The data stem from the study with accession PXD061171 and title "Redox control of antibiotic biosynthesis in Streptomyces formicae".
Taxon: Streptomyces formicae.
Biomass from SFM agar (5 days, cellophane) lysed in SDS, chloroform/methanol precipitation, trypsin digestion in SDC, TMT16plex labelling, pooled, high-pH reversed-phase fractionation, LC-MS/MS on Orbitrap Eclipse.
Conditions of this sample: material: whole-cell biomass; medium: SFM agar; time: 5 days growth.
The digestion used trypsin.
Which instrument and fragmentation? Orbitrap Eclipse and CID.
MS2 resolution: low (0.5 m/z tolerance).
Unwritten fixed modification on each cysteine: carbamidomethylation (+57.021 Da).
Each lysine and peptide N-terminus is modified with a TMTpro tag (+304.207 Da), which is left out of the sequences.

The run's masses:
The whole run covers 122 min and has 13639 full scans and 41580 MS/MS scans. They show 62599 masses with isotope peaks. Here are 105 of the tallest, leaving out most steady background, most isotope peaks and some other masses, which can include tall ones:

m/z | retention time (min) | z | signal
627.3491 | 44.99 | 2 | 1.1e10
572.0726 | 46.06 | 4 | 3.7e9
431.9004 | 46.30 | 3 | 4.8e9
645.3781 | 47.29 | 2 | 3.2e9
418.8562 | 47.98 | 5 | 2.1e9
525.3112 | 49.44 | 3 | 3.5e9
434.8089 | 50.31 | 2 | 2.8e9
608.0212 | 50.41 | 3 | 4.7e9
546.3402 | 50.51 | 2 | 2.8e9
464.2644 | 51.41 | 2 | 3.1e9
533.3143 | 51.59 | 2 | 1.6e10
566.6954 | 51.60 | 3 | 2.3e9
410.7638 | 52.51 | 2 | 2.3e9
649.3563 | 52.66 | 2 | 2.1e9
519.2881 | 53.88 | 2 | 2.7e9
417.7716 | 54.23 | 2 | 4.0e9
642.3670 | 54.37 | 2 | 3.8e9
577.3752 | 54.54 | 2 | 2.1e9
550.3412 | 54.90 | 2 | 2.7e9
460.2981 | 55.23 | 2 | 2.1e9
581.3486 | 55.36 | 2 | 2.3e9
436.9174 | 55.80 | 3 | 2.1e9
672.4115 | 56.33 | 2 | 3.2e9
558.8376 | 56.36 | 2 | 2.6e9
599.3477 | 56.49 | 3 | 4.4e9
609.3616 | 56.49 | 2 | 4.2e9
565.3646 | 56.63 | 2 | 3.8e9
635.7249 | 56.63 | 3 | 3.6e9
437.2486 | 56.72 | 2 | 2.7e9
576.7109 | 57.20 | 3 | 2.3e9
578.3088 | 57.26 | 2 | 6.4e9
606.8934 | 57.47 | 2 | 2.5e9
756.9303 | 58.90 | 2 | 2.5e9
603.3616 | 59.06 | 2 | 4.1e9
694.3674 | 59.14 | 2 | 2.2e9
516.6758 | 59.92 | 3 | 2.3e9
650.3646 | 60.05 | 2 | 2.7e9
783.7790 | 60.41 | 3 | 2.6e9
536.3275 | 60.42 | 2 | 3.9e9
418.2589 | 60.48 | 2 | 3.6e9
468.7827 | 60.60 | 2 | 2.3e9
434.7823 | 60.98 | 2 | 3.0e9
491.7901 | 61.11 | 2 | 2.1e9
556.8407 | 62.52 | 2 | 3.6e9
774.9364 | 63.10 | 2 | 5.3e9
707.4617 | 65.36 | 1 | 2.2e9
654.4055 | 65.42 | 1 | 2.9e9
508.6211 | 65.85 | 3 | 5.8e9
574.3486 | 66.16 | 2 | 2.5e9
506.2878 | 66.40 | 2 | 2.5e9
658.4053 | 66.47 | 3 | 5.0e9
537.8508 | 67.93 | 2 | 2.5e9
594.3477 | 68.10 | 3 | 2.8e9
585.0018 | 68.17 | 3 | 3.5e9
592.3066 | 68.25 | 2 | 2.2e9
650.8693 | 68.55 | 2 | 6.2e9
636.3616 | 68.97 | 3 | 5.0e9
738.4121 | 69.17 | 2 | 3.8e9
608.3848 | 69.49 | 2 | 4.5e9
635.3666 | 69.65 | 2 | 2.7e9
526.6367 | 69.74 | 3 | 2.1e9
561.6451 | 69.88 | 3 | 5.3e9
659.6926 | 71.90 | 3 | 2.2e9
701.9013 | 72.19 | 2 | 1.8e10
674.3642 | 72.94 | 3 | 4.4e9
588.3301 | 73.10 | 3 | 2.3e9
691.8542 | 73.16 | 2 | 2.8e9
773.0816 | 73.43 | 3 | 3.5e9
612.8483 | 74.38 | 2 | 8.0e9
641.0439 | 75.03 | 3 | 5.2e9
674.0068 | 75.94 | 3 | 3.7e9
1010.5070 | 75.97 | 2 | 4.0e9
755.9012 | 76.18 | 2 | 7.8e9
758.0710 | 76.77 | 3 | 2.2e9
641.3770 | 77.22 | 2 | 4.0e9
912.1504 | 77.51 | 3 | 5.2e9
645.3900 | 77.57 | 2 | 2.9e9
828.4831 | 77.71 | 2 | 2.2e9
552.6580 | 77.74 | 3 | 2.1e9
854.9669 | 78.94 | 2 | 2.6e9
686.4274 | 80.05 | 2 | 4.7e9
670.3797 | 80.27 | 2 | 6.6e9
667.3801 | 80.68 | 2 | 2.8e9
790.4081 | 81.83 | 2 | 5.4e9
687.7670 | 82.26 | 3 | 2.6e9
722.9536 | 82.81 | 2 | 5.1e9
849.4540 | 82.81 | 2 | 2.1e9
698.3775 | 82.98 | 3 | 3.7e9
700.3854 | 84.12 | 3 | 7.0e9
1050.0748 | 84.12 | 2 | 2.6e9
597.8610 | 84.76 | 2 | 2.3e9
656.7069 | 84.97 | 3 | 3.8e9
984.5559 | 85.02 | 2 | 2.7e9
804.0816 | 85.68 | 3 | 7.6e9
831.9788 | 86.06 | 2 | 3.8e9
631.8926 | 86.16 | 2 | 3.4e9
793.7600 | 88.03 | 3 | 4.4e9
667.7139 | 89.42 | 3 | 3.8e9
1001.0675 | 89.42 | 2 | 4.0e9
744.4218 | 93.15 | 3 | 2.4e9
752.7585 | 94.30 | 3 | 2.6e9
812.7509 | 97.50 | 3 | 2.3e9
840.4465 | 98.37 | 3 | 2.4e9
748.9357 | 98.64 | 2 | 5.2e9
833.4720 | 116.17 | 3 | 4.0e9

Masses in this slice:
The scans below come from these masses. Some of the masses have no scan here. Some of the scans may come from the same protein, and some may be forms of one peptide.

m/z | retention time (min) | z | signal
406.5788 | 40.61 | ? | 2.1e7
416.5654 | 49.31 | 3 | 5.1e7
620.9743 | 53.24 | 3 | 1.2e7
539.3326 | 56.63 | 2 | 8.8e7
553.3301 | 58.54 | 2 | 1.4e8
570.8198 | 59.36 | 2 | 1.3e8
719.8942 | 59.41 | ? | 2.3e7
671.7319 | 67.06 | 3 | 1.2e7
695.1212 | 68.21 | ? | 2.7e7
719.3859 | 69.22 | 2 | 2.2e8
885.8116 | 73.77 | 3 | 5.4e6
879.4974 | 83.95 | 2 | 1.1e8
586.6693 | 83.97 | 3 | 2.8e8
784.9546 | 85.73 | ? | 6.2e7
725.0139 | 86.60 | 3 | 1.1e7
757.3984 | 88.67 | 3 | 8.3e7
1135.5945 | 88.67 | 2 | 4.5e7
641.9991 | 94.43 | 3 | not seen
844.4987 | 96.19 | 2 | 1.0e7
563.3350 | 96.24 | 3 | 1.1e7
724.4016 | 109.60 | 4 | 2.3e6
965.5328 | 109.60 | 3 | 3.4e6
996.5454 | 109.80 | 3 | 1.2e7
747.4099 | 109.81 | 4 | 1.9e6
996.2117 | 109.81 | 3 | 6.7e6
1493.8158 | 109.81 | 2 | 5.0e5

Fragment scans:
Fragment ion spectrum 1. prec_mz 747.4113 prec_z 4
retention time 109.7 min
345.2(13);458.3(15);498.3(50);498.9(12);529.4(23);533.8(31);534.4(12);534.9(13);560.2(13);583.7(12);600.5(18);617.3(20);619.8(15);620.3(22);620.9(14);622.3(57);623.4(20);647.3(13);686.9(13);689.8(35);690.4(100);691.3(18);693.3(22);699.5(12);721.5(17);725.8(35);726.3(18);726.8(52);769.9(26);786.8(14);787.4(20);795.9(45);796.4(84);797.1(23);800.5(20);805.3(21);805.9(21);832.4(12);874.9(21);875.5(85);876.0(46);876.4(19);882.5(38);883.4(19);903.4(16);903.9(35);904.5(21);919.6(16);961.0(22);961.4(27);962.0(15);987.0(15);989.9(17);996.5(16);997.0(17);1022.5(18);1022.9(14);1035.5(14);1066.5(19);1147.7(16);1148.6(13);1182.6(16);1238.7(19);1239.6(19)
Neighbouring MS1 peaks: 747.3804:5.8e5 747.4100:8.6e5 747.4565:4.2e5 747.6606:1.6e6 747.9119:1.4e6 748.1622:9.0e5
ID: FGLPYLADGPDSAPPVDAVTVAALLGR
Confidence in the match: 0.99
Protein: Siderophore synthetase superfamily, group A, Siderophore synthetase large component, acetyltransferase (KY5_5927, A0A291QHM7)
Fragment ions: 345.2 y3, 458.3 y4, 498.3 b6^2, 529.4 y5, 533.8 b7^2, 600.5 y6, 622.3 b3, 623.4 b3+i, 690.4 y14^2, 699.5 y7, 725.8 y15^2, 795.9 b13-18^2, 800.5 y8, 875.5 y18^2, 882.5 b5, 883.4 b5+i, 903.9 y19^2, 961.4 y20^2, 997.0 y21^2, 1066.5 b7, 1238.7 b9, 1239.6 y25^2

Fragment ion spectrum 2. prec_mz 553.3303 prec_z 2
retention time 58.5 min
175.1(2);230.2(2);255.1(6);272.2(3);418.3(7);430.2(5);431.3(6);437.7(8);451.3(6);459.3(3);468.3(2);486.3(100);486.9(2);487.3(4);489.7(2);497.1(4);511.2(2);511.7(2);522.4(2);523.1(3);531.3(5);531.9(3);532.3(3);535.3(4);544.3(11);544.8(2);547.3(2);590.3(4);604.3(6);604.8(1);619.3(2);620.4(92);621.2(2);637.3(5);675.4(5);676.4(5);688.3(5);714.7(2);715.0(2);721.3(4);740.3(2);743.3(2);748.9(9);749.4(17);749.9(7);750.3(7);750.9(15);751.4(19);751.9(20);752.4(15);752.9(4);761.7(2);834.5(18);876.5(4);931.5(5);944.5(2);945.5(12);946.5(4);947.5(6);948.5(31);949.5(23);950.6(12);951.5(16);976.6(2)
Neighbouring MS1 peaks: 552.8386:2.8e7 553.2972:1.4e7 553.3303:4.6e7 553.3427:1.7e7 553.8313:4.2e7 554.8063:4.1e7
ID: LSDTLPR
Confidence in the match: 0.95
Protein: Viral protein TPX (KY5_3329c, A0A291QA24)
Fragment ions: 175.1 y1, 255.1 y2-17, 272.2 y2, 418.3 b1, 486.3 y4, 544.3 precursor-18^2, 620.4 b3, 621.2 b3+i, 688.3 y6, 721.3 b4, 834.5 b5, 931.5 b6

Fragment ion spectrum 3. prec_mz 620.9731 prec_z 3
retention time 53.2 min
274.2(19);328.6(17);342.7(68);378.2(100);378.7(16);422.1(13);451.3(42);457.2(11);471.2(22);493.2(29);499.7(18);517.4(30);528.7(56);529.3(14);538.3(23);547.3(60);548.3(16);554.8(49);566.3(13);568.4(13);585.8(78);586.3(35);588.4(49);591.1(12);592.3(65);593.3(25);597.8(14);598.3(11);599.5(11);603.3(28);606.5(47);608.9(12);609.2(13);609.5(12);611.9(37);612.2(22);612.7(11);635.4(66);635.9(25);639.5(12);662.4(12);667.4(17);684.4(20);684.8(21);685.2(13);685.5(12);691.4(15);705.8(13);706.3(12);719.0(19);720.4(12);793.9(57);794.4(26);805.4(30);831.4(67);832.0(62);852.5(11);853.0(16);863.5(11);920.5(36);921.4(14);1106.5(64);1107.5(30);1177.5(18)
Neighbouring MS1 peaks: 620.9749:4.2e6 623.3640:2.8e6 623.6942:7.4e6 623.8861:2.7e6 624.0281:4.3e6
ID: GGQHAWDNVVASCR
Confidence in the match: 0.99
Protein: HNH endonuclease family protein (KY5_2791c, A0A291Q7X5)
Fragment ions: 342.7 b4^2, 378.2 b5^2, 422.1 y3, 471.2 b6^2, 493.2 y4, 528.7 b7^2, 547.3 b3, 548.3 b3+i, 585.8 b8^2, 592.3 y5, 593.3 y5+i, 635.4 b9^2, 667.4 b4-17, 684.4 b4, 684.8 b10^2, 691.4 y6, 720.4 b11^2, 805.4 y7, 920.5 y8, 921.4 y8+i, 1106.5 y9, 1107.5 y9+i, 1177.5 y10

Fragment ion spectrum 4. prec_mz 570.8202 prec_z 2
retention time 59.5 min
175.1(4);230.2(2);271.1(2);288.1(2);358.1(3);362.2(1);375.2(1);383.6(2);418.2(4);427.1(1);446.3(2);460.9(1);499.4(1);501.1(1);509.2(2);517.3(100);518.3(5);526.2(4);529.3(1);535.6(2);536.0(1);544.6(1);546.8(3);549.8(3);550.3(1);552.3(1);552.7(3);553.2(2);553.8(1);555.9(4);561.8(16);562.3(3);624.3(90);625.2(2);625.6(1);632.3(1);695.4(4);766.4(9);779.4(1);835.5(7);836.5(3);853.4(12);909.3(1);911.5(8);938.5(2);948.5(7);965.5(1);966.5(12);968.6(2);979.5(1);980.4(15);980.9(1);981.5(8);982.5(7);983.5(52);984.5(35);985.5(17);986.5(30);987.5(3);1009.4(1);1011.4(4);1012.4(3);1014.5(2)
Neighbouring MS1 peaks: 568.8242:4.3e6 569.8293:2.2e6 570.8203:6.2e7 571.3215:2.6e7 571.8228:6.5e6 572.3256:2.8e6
ID: GFDAASLR
Confidence in the match: 0.99
Protein: Viral protein TPX (KY5_3329c, A0A291QA24)
Fragment ions: 175.1 y1, 271.1 y2-17, 358.1 y3-17, 375.2 y3, 509.2 b2, 517.3 y5, 518.3 y5+i, 561.8 precursor-18^2, 624.3 b3, 625.2 b3+i, 695.4 b4, 766.4 b5, 835.5 b6-18, 836.5 b6-18+i, 853.4 b6, 948.5 b7-18, 966.5 b7

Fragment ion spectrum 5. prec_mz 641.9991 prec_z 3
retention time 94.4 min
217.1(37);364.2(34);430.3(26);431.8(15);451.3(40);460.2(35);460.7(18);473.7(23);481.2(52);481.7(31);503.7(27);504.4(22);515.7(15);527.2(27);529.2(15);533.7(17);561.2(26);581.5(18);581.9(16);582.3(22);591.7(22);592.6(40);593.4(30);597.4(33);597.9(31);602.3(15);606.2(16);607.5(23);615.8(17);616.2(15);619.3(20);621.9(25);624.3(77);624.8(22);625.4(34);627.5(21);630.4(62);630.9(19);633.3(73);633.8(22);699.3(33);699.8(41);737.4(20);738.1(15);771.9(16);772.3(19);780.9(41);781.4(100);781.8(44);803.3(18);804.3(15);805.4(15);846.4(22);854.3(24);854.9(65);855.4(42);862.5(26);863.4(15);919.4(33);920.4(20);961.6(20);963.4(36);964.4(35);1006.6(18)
ID: VVSGTGGVCYLYFPT
Confidence in the match: 0.90
Protein: Peptidase C39-like domain-containing protein (KY5_1182c, A0A291Q361)
Fragment ions: 217.1 y2, 364.2 y3, 431.8 b7^2, 481.2 b8^2, 527.2 y4, 561.2 b9^2, 699.8 b11^2, 781.4 b12^2, 803.3 y6, 854.9 b13^2, 862.5 b7, 863.4 b7+i, 961.6 b8, 963.4 y7

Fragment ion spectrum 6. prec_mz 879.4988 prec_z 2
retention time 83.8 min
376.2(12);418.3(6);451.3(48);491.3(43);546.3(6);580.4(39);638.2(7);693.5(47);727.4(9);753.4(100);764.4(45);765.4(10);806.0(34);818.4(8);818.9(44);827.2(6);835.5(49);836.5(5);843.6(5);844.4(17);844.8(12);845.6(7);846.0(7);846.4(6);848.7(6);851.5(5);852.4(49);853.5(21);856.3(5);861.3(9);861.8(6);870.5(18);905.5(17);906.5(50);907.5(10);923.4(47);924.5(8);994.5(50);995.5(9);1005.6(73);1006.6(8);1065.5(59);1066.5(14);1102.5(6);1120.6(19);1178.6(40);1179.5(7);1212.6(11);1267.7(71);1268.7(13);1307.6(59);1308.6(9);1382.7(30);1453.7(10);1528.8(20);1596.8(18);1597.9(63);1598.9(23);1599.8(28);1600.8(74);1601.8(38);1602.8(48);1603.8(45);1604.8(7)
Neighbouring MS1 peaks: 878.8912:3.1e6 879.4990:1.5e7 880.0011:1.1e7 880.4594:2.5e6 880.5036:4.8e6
ID: ADFDVAAALEK
Confidence in the match: 0.99
Protein: Histidinol dehydrogenase (hisD, A0A291Q5H6)
Fragment ions: 376.2 b1, 418.3 y5^2, 451.3 y1, 491.3 b2, 580.4 y2, 638.2 b3, 693.5 y3, 753.4 b4, 764.4 y4, 765.4 y4+i, 818.4 y5-17, 835.5 y5, 836.5 y5+i, 852.4 b5, 853.5 b5+i, 870.5 precursor-18^2, 905.5 b6-18, 906.5 y6, 907.5 y6+i, 923.4 b6, 924.5 b6+i, 994.5 b7, 995.5 b7+i, 1005.6 y7, 1006.6 y7+i, 1065.5 b8, 1066.5 b8+i, 1102.5 y8-18, 1120.6 y8, 1178.6 b9, 1179.5 b9+i, 1267.7 y9, 1268.7 y9+i, 1307.6 b10, 1308.6 b10+i, 1382.7 y10

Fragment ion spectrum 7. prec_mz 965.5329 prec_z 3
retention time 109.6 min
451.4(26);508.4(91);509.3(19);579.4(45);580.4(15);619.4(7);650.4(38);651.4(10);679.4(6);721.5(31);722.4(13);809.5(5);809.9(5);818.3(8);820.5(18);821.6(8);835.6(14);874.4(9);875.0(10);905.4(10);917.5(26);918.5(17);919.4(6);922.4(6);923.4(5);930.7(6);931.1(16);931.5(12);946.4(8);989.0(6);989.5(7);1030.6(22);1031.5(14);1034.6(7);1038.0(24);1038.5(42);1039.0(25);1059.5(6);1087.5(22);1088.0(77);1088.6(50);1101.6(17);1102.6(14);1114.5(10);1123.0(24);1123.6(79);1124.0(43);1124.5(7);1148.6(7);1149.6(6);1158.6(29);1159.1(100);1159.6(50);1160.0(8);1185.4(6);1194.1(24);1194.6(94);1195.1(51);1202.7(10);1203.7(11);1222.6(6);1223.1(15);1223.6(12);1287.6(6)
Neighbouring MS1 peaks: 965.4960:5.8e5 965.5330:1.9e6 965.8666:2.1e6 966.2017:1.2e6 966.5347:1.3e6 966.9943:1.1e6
ID: EEALAVLATSDDDLLDVVAAAGK
Confidence in the match: 0.99
Protein: Biotin synthase (bioB, A0A291Q0Y7)
Fragment ions: 451.4 y1, 508.4 y2, 509.3 y2+i, 579.4 y3, 580.4 y3+i, 650.4 y4, 651.4 y4+i, 679.4 y11-18^2, 721.5 y5, 722.4 y5+i, 818.3 b5 or b13^2, 820.5 y6, 821.6 y6+i, 874.4 b14^2, 917.5 b6, 918.5 b6+i, 931.1 b15^2, 989.5 y17^2, 1030.6 b7, 1031.5 b7+i, 1034.6 y8, 1038.5 b17^2, 1039.0 y18^2, 1088.0 b18^2, 1101.6 b8, 1102.6 b8+i, 1123.6 b19^2, 1159.1 b20^2, 1194.6 b21^2, 1202.7 b9

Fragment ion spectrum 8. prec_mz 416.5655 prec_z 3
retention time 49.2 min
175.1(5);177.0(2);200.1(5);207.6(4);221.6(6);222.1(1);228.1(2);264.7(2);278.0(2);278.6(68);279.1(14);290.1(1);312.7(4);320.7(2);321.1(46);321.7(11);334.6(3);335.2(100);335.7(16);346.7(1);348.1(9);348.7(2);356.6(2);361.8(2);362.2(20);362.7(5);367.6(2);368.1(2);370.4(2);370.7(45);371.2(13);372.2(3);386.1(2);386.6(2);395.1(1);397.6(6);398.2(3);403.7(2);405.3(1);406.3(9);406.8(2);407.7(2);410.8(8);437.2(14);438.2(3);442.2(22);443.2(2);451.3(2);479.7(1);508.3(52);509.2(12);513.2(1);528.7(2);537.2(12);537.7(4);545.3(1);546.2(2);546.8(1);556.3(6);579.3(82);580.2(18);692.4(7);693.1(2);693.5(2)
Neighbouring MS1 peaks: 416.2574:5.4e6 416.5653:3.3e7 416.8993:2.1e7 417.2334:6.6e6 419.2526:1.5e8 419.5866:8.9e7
ID: HNLAAFDR
Confidence in the match: 0.99
Protein: RNA methyltransferase, TrmA family (KY5_6029, A0A291QHQ1)
Fragment ions: 175.1 y1, 278.6 b2^2, 335.2 b3^2, 370.7 b4^2, 403.7 y7^2, 406.3 b5^2, 410.8 precursor-18^3, 437.2 y3, 438.2 y3+i, 442.2 b1, 443.2 b1+i, 508.3 y4, 509.2 y4+i, 537.2 b7^2, 556.3 b2, 579.3 y5, 580.2 y5+i, 692.4 y6

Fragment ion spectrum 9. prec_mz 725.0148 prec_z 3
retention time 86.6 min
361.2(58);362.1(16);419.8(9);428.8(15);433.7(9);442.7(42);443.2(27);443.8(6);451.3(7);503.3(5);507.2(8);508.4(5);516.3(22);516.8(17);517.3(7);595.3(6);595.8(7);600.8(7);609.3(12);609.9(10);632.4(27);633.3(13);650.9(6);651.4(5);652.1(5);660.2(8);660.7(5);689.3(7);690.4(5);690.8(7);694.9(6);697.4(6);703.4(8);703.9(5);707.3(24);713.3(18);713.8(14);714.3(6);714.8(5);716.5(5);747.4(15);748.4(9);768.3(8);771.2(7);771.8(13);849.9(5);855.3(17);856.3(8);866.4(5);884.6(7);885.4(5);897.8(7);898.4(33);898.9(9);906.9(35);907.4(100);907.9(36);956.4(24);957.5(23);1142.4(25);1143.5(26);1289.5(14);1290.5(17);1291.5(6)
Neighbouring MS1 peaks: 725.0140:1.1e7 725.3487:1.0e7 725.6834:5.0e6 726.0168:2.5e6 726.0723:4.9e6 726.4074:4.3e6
ID: LVDN(deam)HFWTSYEDWR
Confidence in the match: 0.98
Protein: Peptidase C39-like domain-containing protein (KY5_1182c, A0A291Q361)
Fragment ions: 361.2 y2, 362.1 y2+i, 442.7 b5^2, 516.3 b6^2, 517.3 b2, 609.3 b7^2, 632.4 b3, 633.3 b3+i, 650.9 b8-18^2, 660.2 b8^2, 703.4 b9^2, 713.8 y10^2, 747.4 b4, 748.4 b4+i, 768.3 y5, 771.8 y11^2, 849.9 b11^2, 855.3 y6, 856.3 y6+i, 866.4 b5-18, 898.4 b12-18^2 or b12-17^2, 907.4 b12^2, 956.4 y7, 1142.4 y8, 1289.5 y9

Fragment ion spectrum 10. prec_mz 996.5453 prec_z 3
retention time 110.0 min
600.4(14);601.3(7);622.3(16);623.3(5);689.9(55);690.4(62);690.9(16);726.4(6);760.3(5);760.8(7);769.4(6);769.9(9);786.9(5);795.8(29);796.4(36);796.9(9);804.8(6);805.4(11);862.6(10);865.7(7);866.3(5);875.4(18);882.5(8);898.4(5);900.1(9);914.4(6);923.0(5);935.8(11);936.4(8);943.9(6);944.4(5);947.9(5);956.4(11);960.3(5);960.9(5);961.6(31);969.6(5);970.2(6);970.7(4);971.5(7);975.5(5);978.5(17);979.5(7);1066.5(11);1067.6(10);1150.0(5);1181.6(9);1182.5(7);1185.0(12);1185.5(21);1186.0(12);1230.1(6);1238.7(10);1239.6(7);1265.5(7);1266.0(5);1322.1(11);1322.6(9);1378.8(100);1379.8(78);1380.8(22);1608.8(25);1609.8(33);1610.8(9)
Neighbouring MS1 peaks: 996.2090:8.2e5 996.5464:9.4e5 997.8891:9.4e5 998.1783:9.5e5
ID: FGLPYLADGPDSAPPVDAVTVAALLGR as its M+1 isotope
Confidence in the match: 0.90
Protein: Siderophore synthetase superfamily, group A, Siderophore synthetase large component, acetyltransferase (KY5_5927, A0A291QHM7)
Fragment ions: 600.4 y6, 601.3 y6+i, 622.3 b3, 623.3 b3+i, 689.9 y14^2, 795.8 b13-18^2, 805.4 b13^2, 875.4 y18^2, 882.5 b5, 1066.5 b7, 1181.6 b8, 1182.5 b8+i, 1185.0 b21-18^2, 1238.7 b9, 1322.1 b24^2, 1378.8 y14, 1379.8 y14+i, 1608.8 b13

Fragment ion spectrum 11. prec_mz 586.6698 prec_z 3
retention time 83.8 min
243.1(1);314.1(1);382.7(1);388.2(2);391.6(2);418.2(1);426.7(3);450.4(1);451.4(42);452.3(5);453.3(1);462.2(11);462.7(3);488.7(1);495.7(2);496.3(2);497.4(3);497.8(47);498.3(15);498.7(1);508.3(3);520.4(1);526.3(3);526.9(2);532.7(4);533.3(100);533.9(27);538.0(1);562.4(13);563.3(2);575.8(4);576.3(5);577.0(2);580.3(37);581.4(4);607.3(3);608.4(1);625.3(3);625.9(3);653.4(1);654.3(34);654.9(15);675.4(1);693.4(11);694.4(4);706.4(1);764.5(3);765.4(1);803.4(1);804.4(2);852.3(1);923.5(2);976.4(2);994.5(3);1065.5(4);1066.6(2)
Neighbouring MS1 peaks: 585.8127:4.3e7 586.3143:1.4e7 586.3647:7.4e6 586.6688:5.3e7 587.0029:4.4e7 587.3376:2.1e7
The same neutral mass as scan 6, in a different charge state and at about the same time. The peaks in common include scan 6's b6, b7, b8, y1, y2, y3 and y4.
ID: ADFDVAAALEK
Confidence in the match: 0.99
Protein: Histidinol dehydrogenase (hisD, A0A291Q5H6)
Fragment ions: 426.7 b5^2, 451.4 y1, 452.3 y1+i, 462.2 b6^2, 497.8 b7^2, 533.3 b8^2, 562.4 y2-18, 580.3 y2, 581.4 y2+i, 625.3 y9-18^2, 654.3 b10^2, 693.4 y3, 694.4 y3+i, 764.5 y4, 765.4 y4+i, 923.5 b6, 994.5 b7, 1065.5 b8, 1066.6 b8+i

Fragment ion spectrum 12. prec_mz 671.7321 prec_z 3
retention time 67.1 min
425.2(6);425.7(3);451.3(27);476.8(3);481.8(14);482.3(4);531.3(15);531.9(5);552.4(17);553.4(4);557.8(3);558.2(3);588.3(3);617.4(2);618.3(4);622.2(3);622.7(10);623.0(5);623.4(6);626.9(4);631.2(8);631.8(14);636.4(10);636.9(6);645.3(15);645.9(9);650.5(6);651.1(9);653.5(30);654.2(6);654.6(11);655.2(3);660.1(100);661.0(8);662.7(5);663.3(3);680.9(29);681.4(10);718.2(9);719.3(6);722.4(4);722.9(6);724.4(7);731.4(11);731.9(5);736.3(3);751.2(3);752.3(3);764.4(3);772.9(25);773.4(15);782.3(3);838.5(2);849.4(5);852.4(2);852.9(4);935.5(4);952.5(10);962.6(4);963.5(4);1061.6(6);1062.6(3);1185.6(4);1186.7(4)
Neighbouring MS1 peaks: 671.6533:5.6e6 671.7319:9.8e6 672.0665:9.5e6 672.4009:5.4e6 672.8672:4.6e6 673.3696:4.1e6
ID: ATSTALLVNNATTK
Confidence in the match: 0.99
Protein: LytR/CpsA/Psr regulator C-terminal domain-containing protein (KY5_2700c, A0A291Q845)
Fragment ions: 451.3 y1, 481.8 b7^2, 531.3 b8^2, 552.4 y2, 553.4 y2+i, 636.4 y3-17 or b10-18^2, 645.3 b10^2, 653.5 y3, 680.9 b11^2, 724.4 y4, 731.4 b12^2, 772.9 b13-18^2, 838.5 y5, 849.4 b6, 935.5 y6-17, 952.5 y6, 962.6 b7, 1061.6 b8, 1062.6 b8+i

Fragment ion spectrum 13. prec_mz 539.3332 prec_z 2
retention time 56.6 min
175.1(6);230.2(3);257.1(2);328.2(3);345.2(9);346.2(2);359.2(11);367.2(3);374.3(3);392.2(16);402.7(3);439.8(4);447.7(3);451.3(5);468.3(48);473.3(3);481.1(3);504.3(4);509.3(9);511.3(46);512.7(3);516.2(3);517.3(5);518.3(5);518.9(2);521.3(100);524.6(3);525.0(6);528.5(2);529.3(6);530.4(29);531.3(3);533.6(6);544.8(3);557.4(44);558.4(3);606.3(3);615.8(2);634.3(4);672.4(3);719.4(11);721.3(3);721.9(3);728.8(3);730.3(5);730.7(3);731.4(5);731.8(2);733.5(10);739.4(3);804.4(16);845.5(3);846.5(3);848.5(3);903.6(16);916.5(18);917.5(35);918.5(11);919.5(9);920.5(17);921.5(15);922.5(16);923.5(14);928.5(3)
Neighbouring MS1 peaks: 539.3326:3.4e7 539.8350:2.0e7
ID: TDLVAVR
Confidence in the match: 0.99
Protein: Biotin synthase (bioB, A0A291Q0Y7)
Fragment ions: 175.1 y1, 257.1 y2-17, 345.2 y3, 521.3 b2, 530.4 precursor-18^2, 557.4 y5, 558.4 y5+i, 606.3 a3, 634.3 b3, 672.4 y6, 733.5 b4, 804.4 b5, 903.6 b6

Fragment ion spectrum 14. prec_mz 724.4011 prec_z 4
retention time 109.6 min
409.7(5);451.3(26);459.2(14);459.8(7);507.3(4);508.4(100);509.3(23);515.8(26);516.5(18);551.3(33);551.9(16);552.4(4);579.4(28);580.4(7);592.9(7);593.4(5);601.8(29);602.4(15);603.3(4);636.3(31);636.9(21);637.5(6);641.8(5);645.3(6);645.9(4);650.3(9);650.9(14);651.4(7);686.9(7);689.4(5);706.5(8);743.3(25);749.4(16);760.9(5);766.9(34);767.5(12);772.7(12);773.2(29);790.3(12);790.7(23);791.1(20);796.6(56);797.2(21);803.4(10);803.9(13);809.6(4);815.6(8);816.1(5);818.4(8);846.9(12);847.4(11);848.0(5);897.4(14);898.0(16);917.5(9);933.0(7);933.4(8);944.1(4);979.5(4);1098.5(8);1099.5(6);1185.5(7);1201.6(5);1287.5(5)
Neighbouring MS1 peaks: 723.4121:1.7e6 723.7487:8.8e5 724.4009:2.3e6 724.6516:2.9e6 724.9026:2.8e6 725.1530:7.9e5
The same neutral mass as scan 7, at another charge and at about the same time. The peaks in common include scan 7's b6, y1, y2, y3 and y4.
ID: EEALAVLATSDDDLLDVVAAAGK
Confidence in the match: 0.90
Protein: Biotin synthase (bioB, A0A291Q0Y7)
Fragment ions: 451.3 y1, 508.4 y2, 509.3 y2+i, 551.3 b8^2, 579.4 y3, 580.4 y3+i, 650.3 y4, 803.4 y13^2 or y6-17, 818.4 b5, 846.9 y14^2, 897.4 y15^2, 917.5 b6, 933.4 y16^2, 979.5 b16-18^2

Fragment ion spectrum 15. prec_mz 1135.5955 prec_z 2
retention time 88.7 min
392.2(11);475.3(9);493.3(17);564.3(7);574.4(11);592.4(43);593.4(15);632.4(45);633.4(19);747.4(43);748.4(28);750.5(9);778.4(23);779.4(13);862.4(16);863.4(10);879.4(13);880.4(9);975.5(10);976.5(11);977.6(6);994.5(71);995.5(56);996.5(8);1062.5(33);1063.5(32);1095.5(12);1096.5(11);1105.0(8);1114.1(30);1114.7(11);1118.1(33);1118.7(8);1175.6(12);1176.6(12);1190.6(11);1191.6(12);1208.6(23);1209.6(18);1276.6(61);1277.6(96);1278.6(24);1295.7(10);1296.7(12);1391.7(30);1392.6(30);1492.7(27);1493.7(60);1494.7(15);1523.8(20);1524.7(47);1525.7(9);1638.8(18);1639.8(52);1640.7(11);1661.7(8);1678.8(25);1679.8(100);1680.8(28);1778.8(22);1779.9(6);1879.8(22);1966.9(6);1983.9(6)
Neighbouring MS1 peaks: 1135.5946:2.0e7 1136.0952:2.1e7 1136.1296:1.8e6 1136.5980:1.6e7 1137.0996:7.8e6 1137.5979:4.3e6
ID: STVWTDTLSLDDTTAALR
Confidence in the match: 0.99
Protein: Peptidase C39-like domain-containing protein (KY5_1182c, A0A291Q361)
Fragment ions: 392.2 b1, 475.3 b2-18, 493.3 b2, 564.3 a3, 574.4 b3-18, 592.4 b3, 593.4 b3+i, 632.4 y6, 633.4 y6+i, 747.4 y7, 750.5 a4, 778.4 b4, 779.4 b4+i, 862.4 y8, 863.4 y8+i, 879.4 b5, 880.4 b5+i, 975.5 y9, 976.5 b6-18, 977.6 b6-18+i, 994.5 b6, 995.5 b6+i, 1062.5 y10, 1095.5 b7, 1175.6 y11, 1190.6 b8-18, 1191.6 b8-17, 1208.6 b8, 1209.6 b8+i, 1276.6 y12, 1277.6 b9-18, 1278.6 b9-18+i, 1295.7 b9, 1391.7 y13, 1392.6 y13+i, 1492.7 y14, 1523.8 b11, 1638.8 b12, 1661.7 y15-17, 1678.8 y15

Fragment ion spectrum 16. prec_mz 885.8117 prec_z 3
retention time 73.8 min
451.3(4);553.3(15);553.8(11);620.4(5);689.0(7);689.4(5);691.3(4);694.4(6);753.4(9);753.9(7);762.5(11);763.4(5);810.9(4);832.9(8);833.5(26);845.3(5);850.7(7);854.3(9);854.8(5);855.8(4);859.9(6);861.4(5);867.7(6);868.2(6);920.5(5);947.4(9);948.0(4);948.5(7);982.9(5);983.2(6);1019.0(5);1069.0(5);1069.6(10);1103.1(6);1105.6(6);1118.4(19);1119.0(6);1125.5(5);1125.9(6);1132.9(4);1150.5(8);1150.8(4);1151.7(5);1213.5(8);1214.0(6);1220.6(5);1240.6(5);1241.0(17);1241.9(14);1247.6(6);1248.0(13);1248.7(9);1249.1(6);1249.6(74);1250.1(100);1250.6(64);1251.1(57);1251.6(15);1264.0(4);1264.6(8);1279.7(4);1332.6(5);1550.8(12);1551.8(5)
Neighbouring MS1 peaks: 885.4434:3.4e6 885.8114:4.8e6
ID: TLTAAWSDEGVDNAEALRK
Confidence in the match: 0.99
Protein: DUF2637 domain-containing protein (KY5_2568, A0A291Q7T5)
Fragment ions: 451.3 y1, 553.3 y7^2, 620.4 b3, 689.0 y10^2, 691.3 b4, 753.4 y11^2, 762.5 b5, 763.4 b5+i, 810.9 y12^2, 832.9 b13^2, 854.3 y13^2, 920.5 y5, 947.4 y14^2, 983.2 y15^2, 1069.0 y17^2, 1103.1 b18^2, 1105.6 y7, 1150.5 b8, 1220.6 y8, 1279.7 b9, 1550.8 b12, 1551.8 b12+i

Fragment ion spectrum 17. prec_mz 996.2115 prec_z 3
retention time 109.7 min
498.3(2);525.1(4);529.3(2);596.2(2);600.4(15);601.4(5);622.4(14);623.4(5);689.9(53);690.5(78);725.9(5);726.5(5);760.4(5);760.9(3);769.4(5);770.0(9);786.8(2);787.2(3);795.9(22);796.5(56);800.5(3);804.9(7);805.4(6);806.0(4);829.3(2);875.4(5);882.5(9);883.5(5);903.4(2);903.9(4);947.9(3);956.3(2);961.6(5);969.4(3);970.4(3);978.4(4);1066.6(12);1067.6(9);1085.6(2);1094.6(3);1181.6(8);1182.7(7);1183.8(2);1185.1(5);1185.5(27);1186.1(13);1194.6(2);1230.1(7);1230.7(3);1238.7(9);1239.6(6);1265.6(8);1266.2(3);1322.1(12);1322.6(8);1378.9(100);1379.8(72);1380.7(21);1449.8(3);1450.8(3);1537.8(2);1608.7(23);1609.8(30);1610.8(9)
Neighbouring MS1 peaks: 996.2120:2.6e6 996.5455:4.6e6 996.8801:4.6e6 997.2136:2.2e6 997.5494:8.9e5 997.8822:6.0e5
The same neutral mass as scan 1, at another charge and at about the same time. The peaks in common include that scan's b3, b5, b7, b9, y5, y6, y8 and y14^2.
ID: FGLPYLADGPDSAPPVDAVTVAALLGR
Confidence in the match: 0.99
Protein: Siderophore synthetase superfamily, group A, Siderophore synthetase large component, acetyltransferase (KY5_5927, A0A291QHM7)
Fragment ions: 529.3 y5, 600.4 y6, 601.4 y6+i, 622.4 b3, 623.4 b3+i, 689.9 y14^2, 795.9 b13-18^2, 800.5 y8, 804.9 b13^2, 882.5 b5, 883.5 b5+i, 903.4 y19^2, 1066.6 b7, 1067.6 b7+i, 1181.6 b8, 1182.7 b8+i, 1230.7 y25-18^2, 1238.7 b9, 1265.6 b23^2, 1322.1 b24^2, 1378.9 y14, 1379.8 y14+i, 1449.8 y15, 1450.8 b11, 1537.8 b12, 1608.7 b13

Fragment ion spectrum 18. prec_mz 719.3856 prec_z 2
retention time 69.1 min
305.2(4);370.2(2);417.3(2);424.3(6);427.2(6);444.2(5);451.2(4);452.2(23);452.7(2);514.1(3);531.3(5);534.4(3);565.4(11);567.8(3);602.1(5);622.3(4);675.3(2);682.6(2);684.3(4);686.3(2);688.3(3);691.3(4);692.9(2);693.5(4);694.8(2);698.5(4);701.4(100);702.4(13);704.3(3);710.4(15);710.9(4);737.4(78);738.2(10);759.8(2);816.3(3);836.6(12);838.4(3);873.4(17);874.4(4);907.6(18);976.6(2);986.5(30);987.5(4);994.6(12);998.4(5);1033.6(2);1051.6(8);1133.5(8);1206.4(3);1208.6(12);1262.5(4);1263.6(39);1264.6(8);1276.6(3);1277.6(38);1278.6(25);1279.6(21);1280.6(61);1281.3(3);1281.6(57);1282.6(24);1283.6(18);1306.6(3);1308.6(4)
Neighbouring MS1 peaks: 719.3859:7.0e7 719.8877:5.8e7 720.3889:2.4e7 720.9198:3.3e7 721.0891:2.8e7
ID: FLGDVASGPDR
Confidence in the match: 0.99
Protein: Siderophore synthetase superfamily, group A, Siderophore synthetase large component, acetyltransferase (KY5_5927, A0A291QHM7)
Fragment ions: 370.2 y3-17, 424.3 a1, 427.2 y4-17, 444.2 y4, 452.2 b1, 514.1 y5-17, 531.3 y5, 565.4 b2, 622.3 b3, 684.3 y7-17, 701.4 y7, 702.4 y7+i, 710.4 precursor-18^2, 737.4 b4, 738.2 b4+i, 816.3 y8, 836.6 b5, 873.4 y9, 874.4 y9+i, 907.6 b6, 976.6 b7-18, 986.5 y10, 987.5 y10+i, 994.6 b7, 1033.6 b8-18, 1051.6 b8, 1263.6 b10, 1264.6 b10+i

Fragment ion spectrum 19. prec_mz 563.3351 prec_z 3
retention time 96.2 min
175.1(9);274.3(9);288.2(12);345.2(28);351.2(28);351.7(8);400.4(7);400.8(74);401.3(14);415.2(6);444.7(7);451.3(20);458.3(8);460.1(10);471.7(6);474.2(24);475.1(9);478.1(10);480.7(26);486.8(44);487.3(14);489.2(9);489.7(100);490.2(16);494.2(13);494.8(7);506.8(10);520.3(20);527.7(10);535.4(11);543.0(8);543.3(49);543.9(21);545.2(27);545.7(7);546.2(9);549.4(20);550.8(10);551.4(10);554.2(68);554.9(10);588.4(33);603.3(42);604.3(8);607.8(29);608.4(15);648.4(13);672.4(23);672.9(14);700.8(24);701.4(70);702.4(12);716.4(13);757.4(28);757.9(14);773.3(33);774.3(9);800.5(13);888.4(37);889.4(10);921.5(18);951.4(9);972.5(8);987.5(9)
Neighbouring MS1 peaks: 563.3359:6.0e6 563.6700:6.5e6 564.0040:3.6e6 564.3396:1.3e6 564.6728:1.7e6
ID: AIVLVDGLEEGLR
Confidence in the match: 0.50
Next best: AIVLVDGIEEGLR (confidence 0.50)
The I/L forms fit the peaks equally well.
Protein: Histidinol dehydrogenase (hisD, A0A291Q5H6)
Fragment ions (top candidate): 175.1 y1, 288.2 y2, 345.2 y3, 400.8 b5^2, 444.7 y8^2, 458.3 b6^2, 474.2 y4, 475.1 y4+i, 486.8 b7^2, 494.2 y9^2, 543.3 b8^2, 550.8 y10^2, 588.4 b3, 603.3 y5, 604.3 y5+i, 607.8 b9^2, 672.4 b10^2, 700.8 b11^2, 701.4 b4, 702.4 b4+i, 716.4 y6, 757.4 b12^2, 773.3 y7, 774.3 y7+i, 800.5 b5, 888.4 y8, 889.4 y8+i, 972.5 b7, 987.5 y9

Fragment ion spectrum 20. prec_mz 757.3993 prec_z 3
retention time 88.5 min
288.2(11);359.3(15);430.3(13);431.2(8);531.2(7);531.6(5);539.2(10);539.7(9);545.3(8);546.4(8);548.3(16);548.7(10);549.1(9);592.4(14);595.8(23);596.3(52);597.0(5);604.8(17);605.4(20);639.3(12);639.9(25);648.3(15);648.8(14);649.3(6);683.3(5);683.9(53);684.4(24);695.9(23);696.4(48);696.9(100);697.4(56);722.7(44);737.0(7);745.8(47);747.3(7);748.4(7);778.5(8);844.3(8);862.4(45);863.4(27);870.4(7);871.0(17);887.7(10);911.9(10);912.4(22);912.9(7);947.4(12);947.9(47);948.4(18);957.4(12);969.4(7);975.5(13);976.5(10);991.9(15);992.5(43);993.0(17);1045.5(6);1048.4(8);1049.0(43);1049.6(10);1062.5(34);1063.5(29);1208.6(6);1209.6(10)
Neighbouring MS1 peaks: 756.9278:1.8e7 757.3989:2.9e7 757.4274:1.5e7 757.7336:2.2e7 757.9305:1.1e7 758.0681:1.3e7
The same neutral mass as scan 15, in a different charge state and at about the same time. The peaks in common include that scan's b3, b4, b8, y7, y8, y9 and y10.
ID: STVWTDTLSLDDTTAALR
Confidence in the match: 0.99
Protein: Peptidase C39-like domain-containing protein (KY5_1182c, A0A291Q361)
Fragment ions: 288.2 y2, 359.3 y3, 430.3 y4, 531.2 y5, 531.6 y10^2, 592.4 b3, 639.3 y12^2 or b9-18^2, 648.3 b9^2, 696.9 y13^2, 747.3 y7, 778.5 b4, 862.4 y8, 863.4 y8+i, 870.4 b13^2, 975.5 y9, 992.5 b16^2, 1045.5 y10-17, 1049.0 b17^2, 1062.5 y10, 1063.5 y10+i, 1208.6 b8

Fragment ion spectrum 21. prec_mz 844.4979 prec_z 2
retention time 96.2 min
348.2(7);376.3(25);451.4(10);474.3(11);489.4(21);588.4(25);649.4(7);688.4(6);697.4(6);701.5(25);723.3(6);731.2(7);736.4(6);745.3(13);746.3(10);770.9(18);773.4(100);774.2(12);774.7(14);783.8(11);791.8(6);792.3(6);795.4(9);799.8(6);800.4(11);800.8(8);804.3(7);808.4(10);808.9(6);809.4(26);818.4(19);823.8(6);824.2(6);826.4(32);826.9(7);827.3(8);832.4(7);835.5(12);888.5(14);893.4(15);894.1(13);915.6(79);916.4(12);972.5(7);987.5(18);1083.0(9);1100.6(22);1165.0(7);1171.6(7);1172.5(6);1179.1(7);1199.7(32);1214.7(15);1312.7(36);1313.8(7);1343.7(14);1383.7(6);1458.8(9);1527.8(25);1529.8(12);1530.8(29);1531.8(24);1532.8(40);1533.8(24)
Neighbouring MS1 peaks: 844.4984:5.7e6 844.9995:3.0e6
ID: AIVLVDGLEEGLR
Confidence in the match: 0.50
Next best: AIVLVDGIEEGLR (confidence 0.50)
The I/L forms fit the peaks equally well.
Protein: Histidinol dehydrogenase (hisD, A0A291Q5H6)
Fragment ions (top candidate): 348.2 a1, 376.3 b1, 474.3 y4, 489.4 b2, 588.4 b3, 701.5 b4, 773.4 y7, 800.4 b5, 835.5 precursor-18^2, 888.5 y8, 915.6 b6, 916.4 b6+i, 972.5 b7, 987.5 y9, 1100.6 y10, 1199.7 y11, 1214.7 b9, 1312.7 y12, 1313.8 y12+i, 1343.7 b10

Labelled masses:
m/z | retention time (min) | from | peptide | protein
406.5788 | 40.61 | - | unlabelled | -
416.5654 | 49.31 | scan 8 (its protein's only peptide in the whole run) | HNLAAFDR | RNA methyltransferase, TrmA family (A0A291QHQ1) (rests on one peptide)
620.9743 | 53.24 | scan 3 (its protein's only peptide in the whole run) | GGQHAWDNVVASCR | HNH endonuclease family protein (A0A291Q7X5) (rests on one peptide)
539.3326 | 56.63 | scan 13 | TDLVAVR | bioB
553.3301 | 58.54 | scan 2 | LSDTLPR | Viral protein TPX (A0A291QA24)
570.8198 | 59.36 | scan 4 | GFDAASLR | Viral protein TPX (A0A291QA24)
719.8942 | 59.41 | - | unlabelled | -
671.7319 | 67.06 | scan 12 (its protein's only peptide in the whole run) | ATSTALLVNNATTK | LytR/CpsA/Psr regulator C-terminal domain-containing protein (A0A291Q845) (rests on one peptide)
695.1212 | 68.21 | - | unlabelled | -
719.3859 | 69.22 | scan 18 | FLGDVASGPDR | Siderophore synthetase superfamily, group A, Siderophore synthetase large component, acetyltransferase (A0A291QHM7)
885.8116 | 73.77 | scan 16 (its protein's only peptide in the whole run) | TLTAAWSDEGVDNAEALRK | DUF2637 domain-containing protein (A0A291Q7T5) (rests on one peptide)
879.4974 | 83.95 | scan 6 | ADFDVAAALEK | hisD
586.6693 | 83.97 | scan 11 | ADFDVAAALEK | hisD
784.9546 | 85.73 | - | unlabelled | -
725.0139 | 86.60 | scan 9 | LVDN(deam)HFWTSYEDWR | Peptidase C39-like domain-containing protein (A0A291Q361)
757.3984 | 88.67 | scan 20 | STVWTDTLSLDDTTAALR | Peptidase C39-like domain-containing protein (A0A291Q361)
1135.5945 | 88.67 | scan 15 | STVWTDTLSLDDTTAALR | Peptidase C39-like domain-containing protein (A0A291Q361)
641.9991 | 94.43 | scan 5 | VVSGTGGVCYLYFPT | Peptidase C39-like domain-containing protein (A0A291Q361)
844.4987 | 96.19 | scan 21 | AIVLVDGLEEGLR (I or L uncertain) | hisD
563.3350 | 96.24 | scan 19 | AIVLVDGLEEGLR (I or L uncertain) | hisD
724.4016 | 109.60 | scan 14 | EEALAVLATSDDDLLDVVAAAGK | bioB
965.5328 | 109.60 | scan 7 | EEALAVLATSDDDLLDVVAAAGK | bioB
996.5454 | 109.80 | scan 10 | FGLPYLADGPDSAPPVDAVTVAALLGR as its M+1 isotope | Siderophore synthetase superfamily, group A, Siderophore synthetase large component, acetyltransferase (A0A291QHM7)
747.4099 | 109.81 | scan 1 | FGLPYLADGPDSAPPVDAVTVAALLGR | Siderophore synthetase superfamily, group A, Siderophore synthetase large component, acetyltransferase (A0A291QHM7)
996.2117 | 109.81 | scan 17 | FGLPYLADGPDSAPPVDAVTVAALLGR | Siderophore synthetase superfamily, group A, Siderophore synthetase large component, acetyltransferase (A0A291QHM7)
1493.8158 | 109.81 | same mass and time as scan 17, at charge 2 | FGLPYLADGPDSAPPVDAVTVAALLGR | Siderophore synthetase superfamily, group A, Siderophore synthetase large component, acetyltransferase (A0A291QHM7)

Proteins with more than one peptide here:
- Scans 1, 10, 17 and 18: 2 peptides of Siderophore synthetase superfamily, group A, Siderophore synthetase large component, acetyltransferase (KY5_5927, A0A291QHM7). These scans cover residues 114-140 and 637-647 of its 697 residues.
- Scans 2 and 4: 2 peptides of Viral protein TPX (KY5_3329c, A0A291QA24). These scans cover residues 356-370 of its 977 residues.
- Scans 5, 9, 15 and 20: 3 peptides of Peptidase C39-like domain-containing protein (KY5_1182c, A0A291Q361). These scans cover residues 39-52, 169-186 and 419-433 of its 449 residues.
- Scans 6, 11, 19 and 21: 2 peptides of Histidinol dehydrogenase (hisD, A0A291Q5H6). These scans cover residues 28-38 and 315-327 of its 443 residues.
- Scans 7, 13 and 14: 2 peptides of Biotin synthase (bioB, A0A291Q0Y7). These scans cover residues 20-42 and 394-400 of its 412 residues.